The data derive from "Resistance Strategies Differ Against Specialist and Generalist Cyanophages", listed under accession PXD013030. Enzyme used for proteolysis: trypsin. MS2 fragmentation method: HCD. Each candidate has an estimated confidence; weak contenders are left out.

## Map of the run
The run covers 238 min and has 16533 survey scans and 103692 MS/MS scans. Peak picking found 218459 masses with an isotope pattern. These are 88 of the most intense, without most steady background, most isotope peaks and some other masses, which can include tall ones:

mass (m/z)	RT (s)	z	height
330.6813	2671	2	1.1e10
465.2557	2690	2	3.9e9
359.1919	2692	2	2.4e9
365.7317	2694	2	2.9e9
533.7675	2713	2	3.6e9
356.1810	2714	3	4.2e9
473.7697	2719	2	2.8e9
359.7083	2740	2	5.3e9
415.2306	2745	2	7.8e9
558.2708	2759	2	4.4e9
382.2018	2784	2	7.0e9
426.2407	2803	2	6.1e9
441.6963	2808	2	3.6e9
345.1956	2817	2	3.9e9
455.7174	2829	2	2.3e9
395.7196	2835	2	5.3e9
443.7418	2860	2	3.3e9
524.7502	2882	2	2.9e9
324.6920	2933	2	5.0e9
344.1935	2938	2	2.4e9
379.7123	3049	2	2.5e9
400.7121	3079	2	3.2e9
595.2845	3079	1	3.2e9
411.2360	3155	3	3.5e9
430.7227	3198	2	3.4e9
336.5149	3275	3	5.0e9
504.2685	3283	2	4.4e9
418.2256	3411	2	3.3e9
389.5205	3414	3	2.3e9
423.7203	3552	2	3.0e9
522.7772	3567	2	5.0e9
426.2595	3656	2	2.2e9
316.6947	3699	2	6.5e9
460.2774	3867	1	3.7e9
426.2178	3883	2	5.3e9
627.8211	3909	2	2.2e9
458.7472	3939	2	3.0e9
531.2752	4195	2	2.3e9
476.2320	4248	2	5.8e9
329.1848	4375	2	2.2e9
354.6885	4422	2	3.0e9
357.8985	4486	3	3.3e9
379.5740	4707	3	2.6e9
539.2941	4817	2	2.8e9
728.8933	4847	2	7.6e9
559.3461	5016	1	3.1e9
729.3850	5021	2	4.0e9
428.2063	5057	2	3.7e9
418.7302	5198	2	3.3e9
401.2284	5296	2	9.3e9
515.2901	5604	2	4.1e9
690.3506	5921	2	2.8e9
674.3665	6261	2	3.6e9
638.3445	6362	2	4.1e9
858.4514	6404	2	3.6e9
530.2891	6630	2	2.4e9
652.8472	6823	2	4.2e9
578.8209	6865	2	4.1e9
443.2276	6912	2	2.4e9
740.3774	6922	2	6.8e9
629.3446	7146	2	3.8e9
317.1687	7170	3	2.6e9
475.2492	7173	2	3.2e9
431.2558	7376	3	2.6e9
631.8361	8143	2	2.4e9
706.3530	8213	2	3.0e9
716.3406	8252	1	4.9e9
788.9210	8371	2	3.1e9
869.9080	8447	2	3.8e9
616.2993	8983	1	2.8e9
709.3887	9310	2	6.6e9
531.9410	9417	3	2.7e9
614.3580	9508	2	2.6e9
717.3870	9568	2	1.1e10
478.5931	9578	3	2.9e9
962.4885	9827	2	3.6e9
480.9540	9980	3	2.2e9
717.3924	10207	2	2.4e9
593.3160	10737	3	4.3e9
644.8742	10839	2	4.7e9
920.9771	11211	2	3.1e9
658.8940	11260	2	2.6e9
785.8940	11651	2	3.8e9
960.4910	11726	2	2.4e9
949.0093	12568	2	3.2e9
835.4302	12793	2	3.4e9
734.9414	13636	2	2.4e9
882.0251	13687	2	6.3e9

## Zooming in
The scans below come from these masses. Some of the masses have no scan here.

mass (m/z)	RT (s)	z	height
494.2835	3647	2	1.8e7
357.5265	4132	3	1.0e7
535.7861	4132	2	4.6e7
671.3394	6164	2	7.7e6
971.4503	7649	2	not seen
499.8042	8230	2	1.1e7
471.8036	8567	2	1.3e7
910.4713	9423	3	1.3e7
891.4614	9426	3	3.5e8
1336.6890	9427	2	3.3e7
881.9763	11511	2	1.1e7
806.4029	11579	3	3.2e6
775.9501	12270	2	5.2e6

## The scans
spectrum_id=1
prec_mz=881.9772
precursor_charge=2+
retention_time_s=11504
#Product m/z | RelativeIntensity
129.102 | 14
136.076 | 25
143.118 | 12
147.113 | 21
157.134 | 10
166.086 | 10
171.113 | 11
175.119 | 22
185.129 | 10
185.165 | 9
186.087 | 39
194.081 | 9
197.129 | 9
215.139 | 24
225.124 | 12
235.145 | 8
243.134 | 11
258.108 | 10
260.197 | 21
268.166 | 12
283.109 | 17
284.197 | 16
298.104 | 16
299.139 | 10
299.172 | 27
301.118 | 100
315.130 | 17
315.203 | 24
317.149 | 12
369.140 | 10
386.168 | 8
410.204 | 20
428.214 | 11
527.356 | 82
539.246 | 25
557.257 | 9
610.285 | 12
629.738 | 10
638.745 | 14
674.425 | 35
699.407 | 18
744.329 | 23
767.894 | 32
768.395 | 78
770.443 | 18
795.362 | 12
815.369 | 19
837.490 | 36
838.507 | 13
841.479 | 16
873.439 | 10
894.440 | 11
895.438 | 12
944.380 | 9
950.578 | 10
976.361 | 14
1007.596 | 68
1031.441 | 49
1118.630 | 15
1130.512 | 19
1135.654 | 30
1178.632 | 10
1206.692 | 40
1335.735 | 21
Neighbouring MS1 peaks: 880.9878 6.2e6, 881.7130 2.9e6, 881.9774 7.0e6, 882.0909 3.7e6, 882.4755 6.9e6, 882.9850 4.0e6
Labelled peaks:
147.113,y1
260.197,y2
527.356,y5
674.425,y6
837.490,y7
950.578,y8
1007.596,y9
1135.654,y10
1206.692,y11
1335.735,y12
243.134,b2
428.214,b4
557.257,b5
129.102,y1-H2O
1118.630,y10-NH3
225.124,b2-H2O
410.204,b4-H2O
539.246,b5-H2O
610.285,b6-H2O
795.362,b8-H2O
215.139,a2
268.166,int(PAV)
284.197,int(AVL)
299.172,int(LGQ)
315.130,int(GQE)
386.168,int(GQEA)
136.076,Imm-Y
ID: ELGQEAQGLYFPAVLK (confidence 99%)

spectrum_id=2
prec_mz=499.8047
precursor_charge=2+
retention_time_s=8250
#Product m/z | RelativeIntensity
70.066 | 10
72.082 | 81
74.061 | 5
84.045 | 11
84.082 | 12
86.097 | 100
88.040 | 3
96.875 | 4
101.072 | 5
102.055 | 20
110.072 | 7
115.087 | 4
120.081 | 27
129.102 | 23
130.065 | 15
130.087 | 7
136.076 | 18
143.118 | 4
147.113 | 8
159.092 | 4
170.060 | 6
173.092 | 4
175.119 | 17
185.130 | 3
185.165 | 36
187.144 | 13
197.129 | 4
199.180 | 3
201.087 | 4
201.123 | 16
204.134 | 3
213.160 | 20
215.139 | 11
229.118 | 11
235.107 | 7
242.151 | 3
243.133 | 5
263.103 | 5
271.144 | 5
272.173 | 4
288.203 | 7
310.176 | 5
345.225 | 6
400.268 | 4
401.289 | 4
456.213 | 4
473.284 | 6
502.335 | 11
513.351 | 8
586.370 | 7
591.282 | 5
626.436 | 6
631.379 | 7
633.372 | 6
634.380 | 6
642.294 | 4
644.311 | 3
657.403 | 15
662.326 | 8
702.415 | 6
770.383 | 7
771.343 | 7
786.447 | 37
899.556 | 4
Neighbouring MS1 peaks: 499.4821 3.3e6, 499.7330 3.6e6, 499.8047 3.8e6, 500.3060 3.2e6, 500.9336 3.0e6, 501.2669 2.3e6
Labelled peaks:
175.119,y1
288.203,y2
345.225,y3
473.284,y4
586.370,y5
657.403,y6
786.447,y7
213.160,b2
185.165,a2
173.092,int(EA-CO)
185.130,int(AL)
201.087,int(EA)
242.151,int(LQ)
72.082,Imm-V
84.045,Imm-E-H2O
86.097,Imm-L/I
101.072,Imm-Q
102.055,Imm-E
ID: VLEALQGLR (confidence 99%)
Probably mixed in: EIQHTALAETLLR, charge 3, m/z 498.95; its peaks: b2 243.133, y3 401.289, y4 502.335, y5 631.379, y6 702.415

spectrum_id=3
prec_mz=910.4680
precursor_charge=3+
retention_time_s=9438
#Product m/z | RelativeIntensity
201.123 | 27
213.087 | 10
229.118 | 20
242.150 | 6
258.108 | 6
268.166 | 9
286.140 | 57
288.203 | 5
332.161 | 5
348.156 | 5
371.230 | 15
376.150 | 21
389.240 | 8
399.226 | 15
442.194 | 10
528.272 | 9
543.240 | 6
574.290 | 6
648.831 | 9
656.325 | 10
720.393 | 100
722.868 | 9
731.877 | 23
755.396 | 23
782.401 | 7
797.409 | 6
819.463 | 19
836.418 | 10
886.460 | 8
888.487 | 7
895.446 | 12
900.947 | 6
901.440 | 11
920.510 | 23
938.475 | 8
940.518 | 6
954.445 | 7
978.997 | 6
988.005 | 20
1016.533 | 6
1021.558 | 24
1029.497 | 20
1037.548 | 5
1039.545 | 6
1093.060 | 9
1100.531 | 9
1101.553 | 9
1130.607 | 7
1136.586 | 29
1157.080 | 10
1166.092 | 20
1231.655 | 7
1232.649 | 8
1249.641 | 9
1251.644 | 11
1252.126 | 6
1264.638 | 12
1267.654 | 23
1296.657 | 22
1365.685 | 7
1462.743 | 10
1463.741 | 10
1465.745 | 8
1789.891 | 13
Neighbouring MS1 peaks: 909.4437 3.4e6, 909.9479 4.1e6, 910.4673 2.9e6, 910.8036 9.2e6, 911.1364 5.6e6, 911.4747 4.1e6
Labelled peaks:
389.240,y3
720.393,y6
819.463,y7
920.510,y8
1021.558,y9
1136.586,y10
1264.638,y11
1365.685,y12
1462.743,y13
731.877,y13^2
782.401,y14^2
1789.891,y16
895.446,y16^2
988.005,y17^2
1166.092,y20^2
229.118,b2
286.140,b3
399.226,b4
528.272,b5
656.325,b6
755.396,b7
940.518,b8
1267.654,b11
1465.745,b13
797.409,b14^2
371.230,y3-H2O
722.868,y13-H2O^2
978.997,y17-H2O^2
1093.060,y19-NH3^2
1157.080,y20-H2O^2
1249.641,b11-H2O
201.123,a2
258.108,int(EQ)
268.166,int(VPA)
332.161,int(PAY)
442.194,int(PTQD)
543.240,int(PTQDT)
574.290,int(PAYLE)
1463.741,y13 iso1
ID: DLGIEQVK[Carbamidomethyl]PETPTQDTTVPAYLEK (confidence 90%)

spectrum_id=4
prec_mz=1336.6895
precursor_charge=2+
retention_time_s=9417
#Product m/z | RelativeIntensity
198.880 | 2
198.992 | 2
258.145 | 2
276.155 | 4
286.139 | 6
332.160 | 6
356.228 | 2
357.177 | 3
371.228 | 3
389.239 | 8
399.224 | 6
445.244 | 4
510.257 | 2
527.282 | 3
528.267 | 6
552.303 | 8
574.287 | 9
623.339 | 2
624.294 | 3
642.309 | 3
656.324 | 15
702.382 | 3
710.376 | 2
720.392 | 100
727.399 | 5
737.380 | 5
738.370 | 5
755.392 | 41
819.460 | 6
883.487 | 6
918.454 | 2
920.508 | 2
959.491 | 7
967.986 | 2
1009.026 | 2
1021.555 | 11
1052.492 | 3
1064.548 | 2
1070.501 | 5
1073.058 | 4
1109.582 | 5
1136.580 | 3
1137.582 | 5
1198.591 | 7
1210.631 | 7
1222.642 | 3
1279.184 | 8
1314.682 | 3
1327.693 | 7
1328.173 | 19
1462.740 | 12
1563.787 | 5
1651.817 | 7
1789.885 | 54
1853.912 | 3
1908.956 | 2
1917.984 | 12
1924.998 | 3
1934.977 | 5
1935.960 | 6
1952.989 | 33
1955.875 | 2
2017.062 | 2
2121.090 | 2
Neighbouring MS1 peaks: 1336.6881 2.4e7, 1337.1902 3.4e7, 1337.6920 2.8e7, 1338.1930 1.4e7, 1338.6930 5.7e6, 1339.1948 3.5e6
Relative to scan 3, the neutral mass is about 57.02 Da lighter. The peaks in common include scan 3's y3, y6, y7, y8, y9, y10, y13 and y16. Moved by the same mass, divided by the ion's charge: that scan's b8 to 883.487, b11 to 1210.631, y17^2 to 959.491, y20^2 to 1137.582.
Labelled peaks:
276.155,y2
389.239,y3
552.303,y4
623.339,y5
720.392,y6
819.460,y7
920.508,y8
1021.555,y9
1136.580,y10
1462.740,y13
1563.787,y14
1789.885,y16
1917.984,y17
959.491,y17^2
2017.062,y18
1009.026,y18^2
1073.058,y19^2
1137.582,y20^2
1279.184,y23^2
286.139,b3
399.224,b4
528.267,b5
656.324,b6
755.392,b7
883.487,b8
1109.582,b10
1210.631,b11
1651.817,b15
1853.912,b17
1952.989,b18
371.228,y3-H2O
702.382,y6-H2O
1064.548,y19-NH3^2
510.257,b5-H2O
737.380,b7-H2O
738.370,b7-NH3
918.454,b17-H2O^2
1934.977,b18-H2O
1935.960,b18-NH3
967.986,b18-H2O^2
258.145,a3
727.399,a7
1328.173,precursor-NH3^2
332.160,int(PAY)
356.228,int(QVK)
357.177,int(EQV)
445.244,int(PAYL)
574.287,int(PAYLE)
ID: DLGIEQVKPETPTQDTTVPAYLEK (confidence 99%)

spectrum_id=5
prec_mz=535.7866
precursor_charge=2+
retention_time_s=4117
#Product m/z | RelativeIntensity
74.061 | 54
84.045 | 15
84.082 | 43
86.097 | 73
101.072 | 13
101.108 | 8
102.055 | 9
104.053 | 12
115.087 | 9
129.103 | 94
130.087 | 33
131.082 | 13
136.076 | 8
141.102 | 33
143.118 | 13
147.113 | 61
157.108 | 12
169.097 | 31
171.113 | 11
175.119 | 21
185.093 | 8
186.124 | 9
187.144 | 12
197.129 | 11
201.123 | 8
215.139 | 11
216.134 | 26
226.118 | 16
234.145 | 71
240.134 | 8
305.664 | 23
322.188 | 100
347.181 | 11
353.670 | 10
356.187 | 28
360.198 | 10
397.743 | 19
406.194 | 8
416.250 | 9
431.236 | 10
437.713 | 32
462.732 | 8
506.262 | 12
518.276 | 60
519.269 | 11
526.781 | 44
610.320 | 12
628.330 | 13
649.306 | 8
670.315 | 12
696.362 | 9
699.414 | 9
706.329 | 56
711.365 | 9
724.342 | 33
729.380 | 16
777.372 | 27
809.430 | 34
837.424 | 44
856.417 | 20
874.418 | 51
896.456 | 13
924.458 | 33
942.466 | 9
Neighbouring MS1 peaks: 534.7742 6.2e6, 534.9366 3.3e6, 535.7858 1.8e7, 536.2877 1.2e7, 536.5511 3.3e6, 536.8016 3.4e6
Labelled peaks:
147.113,y1
234.145,y2
724.342,b6
837.424,b7
924.458,b8
462.732,b8^2
129.103,y1-H2O
130.087,y1-NH3
216.134,y2-H2O
416.250,y4-H2O
896.456,y8-H2O
706.329,b6-H2O
353.670,b6-H2O^2
809.430,a7
526.781,precursor-H2O^2
84.082,Imm-K-NH3
86.097,Imm-L/I
101.108,Imm-K
136.076,Imm-Y
ID: RPGYYSLSK (confidence 90%)

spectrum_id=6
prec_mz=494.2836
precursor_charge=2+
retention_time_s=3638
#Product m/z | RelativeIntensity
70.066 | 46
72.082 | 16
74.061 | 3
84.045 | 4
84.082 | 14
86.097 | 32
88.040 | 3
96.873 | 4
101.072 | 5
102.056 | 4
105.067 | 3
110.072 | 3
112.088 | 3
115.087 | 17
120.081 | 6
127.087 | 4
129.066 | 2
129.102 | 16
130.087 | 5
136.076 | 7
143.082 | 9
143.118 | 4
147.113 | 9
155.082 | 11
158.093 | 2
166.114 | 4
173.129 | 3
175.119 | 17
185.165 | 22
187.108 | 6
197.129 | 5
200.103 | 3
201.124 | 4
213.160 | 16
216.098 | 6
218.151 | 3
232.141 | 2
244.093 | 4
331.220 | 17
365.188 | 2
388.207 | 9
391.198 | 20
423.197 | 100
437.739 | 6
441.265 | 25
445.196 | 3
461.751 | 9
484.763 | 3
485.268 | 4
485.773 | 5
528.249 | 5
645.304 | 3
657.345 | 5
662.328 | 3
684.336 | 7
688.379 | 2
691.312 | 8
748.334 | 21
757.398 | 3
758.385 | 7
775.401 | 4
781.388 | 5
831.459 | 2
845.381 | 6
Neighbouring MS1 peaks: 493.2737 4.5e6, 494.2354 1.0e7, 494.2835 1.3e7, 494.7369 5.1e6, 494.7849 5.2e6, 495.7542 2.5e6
Labelled peaks:
175.119,y1
331.220,y2
662.328,y5
775.401,y6
388.207,y6^2
437.739,y7^2
213.160,b2
657.345,b6
158.093,y1-NH3
757.398,y6-H2O
758.385,y6-NH3
185.165,a2
485.773,precursor-NH3^2
445.196,int(LSED)
72.082,Imm-V
84.045,Imm-E-H2O
86.097,Imm-L/I
88.040,Imm-D
102.056,Imm-E
112.088,Imm-R-NH3
ID: LVLSEDRR (confidence 99%)
Probably mixed in: AAPGYYM[Oxidation]AK, charge 2, m/z 494.23; its peaks: b2 143.082, y1 147.113, y2 218.151, y3 365.188, y4 528.249, y5 691.312, y6 748.334

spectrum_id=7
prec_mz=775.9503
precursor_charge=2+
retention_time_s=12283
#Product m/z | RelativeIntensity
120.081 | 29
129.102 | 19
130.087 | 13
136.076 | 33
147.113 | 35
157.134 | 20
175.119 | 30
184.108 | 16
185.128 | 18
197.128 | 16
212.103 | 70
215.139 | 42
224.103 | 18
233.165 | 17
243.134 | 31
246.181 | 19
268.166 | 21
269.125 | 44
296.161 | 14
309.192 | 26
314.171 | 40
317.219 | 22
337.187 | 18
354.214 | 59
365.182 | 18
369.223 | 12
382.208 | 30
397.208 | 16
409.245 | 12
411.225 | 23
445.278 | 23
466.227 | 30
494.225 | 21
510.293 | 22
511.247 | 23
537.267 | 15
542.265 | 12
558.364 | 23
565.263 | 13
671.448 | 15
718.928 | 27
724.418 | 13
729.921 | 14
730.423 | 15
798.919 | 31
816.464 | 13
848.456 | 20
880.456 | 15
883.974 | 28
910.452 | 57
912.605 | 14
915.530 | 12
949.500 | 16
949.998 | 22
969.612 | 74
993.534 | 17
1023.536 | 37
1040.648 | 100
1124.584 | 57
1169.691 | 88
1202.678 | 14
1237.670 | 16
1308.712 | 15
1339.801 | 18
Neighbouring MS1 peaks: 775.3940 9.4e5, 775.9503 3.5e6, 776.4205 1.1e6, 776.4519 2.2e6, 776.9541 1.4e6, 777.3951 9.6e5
Labelled peaks:
147.113,y1
246.181,y2
317.219,y3
445.278,y4
558.364,y5
671.448,y6
969.612,y9
1040.648,y10
1169.691,y11
1339.801,y13
718.928,y14^2
212.103,b2
269.125,b3
382.208,b4
511.247,b5
880.456,b9
993.534,b10
129.102,y1-H2O
130.087,y1-NH3
184.108,a2
354.214,a4
215.139,int(LE-CO)
243.134,int(LE)
268.166,int(PGL)
296.161,int(LEA-H2O)
314.171,int(LEA)
397.208,int(PGLE)
ID: [Carbamidomethyl]-GPGLEAGLQILQAVK (confidence 60%)

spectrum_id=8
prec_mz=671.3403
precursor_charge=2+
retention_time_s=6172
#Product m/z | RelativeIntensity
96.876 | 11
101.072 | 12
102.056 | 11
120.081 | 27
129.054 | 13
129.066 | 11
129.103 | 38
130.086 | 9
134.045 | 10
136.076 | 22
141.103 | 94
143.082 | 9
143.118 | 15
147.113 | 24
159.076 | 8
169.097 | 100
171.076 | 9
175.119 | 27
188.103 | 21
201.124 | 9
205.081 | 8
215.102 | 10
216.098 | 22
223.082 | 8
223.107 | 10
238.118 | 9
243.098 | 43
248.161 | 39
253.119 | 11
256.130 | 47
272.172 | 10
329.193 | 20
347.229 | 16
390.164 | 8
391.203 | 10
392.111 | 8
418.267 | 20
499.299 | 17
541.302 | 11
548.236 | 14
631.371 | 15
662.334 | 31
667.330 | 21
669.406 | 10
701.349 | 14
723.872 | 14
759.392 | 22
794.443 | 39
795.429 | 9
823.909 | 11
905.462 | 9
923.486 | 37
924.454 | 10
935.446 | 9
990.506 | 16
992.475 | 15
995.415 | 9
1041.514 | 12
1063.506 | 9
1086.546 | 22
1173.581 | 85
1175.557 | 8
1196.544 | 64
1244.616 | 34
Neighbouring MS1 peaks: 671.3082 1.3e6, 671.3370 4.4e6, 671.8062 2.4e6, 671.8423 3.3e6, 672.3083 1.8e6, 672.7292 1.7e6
Labelled peaks:
147.113,y1
248.161,y2
347.229,y3
418.267,y4
794.443,y7
923.486,y8
1086.546,y9
1173.581,y10
1244.616,y11
169.097,b2
256.130,b3
548.236,b5
129.103,y1-H2O
130.086,y1-NH3
238.118,b3-H2O
141.103,a2
662.334,precursor-H2O^2
159.076,int(AS)
201.124,int(VT)
102.056,Imm-E
136.076,Imm-Y
ID: PASYEYNVAVTK (confidence 99%)

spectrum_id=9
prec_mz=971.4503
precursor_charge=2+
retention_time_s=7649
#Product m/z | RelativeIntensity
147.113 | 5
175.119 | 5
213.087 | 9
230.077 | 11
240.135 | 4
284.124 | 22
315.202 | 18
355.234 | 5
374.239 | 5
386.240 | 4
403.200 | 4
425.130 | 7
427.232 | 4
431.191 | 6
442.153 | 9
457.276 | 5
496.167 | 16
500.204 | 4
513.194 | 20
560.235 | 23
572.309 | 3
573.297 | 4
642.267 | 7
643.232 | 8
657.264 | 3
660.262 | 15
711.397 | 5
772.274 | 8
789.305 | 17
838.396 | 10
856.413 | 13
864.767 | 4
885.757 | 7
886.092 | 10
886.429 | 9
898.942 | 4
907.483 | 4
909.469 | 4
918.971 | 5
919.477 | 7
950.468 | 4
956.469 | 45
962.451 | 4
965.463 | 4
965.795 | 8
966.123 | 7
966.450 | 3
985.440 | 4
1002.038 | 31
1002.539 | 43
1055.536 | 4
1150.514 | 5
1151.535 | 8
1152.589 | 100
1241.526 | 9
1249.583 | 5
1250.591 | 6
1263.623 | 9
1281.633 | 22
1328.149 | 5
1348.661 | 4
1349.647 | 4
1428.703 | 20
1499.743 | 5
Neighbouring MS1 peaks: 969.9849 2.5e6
Labelled peaks: nothing assigned
ID: not identified

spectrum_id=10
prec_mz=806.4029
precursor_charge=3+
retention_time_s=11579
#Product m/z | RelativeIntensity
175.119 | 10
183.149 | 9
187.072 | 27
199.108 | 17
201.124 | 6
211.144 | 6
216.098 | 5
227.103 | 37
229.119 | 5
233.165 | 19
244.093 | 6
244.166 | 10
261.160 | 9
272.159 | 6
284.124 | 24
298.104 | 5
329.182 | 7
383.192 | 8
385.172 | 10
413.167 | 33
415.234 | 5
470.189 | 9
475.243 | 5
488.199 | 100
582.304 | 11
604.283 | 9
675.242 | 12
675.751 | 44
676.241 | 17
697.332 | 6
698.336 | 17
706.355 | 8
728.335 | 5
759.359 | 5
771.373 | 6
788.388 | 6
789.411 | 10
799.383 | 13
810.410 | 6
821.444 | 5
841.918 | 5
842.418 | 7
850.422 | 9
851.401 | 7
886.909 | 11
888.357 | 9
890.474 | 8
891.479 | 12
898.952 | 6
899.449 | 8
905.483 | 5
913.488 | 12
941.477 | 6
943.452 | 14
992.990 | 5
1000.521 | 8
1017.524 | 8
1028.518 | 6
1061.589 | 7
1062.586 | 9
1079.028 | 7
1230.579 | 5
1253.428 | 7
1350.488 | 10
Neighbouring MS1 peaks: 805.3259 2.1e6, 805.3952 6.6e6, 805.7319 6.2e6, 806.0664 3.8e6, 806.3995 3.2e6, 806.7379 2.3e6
Labelled peaks:
175.119,y1
475.243,y3
604.283,y4
913.488,y7
1000.521,y8
1230.579,y10
886.909,y15^2
943.452,y16^2
992.990,y17^2
1079.028,y19^2
261.160,b2
415.234,b4-H2O
233.165,a2
ID: LFTAVLAQDDLDDSPLVEHYR (confidence 99%)
Probably mixed in: QSLAM[Oxidation]QLNEKLEDVTPLPEGEG, charge 3, m/z 805.40; its peaks: b2 216.098, b3 329.182, y5 488.199, y7 698.336, y8 799.383

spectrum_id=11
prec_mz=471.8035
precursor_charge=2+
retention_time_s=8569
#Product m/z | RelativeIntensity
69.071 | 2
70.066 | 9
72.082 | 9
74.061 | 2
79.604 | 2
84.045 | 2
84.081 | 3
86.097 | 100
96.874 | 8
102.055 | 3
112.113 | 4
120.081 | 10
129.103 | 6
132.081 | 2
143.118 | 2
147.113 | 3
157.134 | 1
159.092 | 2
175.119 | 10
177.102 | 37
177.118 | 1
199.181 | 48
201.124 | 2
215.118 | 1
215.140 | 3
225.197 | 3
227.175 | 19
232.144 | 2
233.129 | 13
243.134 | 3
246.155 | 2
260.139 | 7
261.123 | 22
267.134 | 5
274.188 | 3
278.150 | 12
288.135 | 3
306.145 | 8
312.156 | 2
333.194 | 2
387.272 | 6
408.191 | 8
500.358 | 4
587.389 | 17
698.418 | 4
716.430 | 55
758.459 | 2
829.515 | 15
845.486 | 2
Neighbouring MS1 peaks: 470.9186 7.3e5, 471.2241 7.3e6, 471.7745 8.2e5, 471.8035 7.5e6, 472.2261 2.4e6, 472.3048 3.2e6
Labelled peaks:
175.119,y1
274.188,y2
387.272,y3
500.358,y4
587.389,y5
716.430,y6
829.515,y7
227.175,b2
698.418,y6-H2O
199.181,a2
201.124,int(SI)
215.140,int(LE-CO)
243.134,int(LE)
72.082,Imm-V
84.045,Imm-E-H2O
86.097,Imm-L/I
102.055,Imm-E
ID: ILESILVR (confidence 99%)

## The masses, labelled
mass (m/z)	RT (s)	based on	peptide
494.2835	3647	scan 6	LVLSEDRR
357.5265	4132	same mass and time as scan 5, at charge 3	RPGYYSLSK
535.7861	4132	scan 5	RPGYYSLSK
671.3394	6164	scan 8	PASYEYNVAVTK
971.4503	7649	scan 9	unknown
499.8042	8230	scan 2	VLEALQGLR
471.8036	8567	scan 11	ILESILVR
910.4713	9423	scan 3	DLGIEQVK[Carbamidomethyl]PETPTQDTTVPAYLEK
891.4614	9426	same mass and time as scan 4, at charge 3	DLGIEQVKPETPTQDTTVPAYLEK
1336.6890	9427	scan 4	DLGIEQVKPETPTQDTTVPAYLEK
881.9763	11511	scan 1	ELGQEAQGLYFPAVLK
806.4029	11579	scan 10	LFTAVLAQDDLDDSPLVEHYR
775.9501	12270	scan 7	[Carbamidomethyl]-GPGLEAGLQILQAVK (uncertain)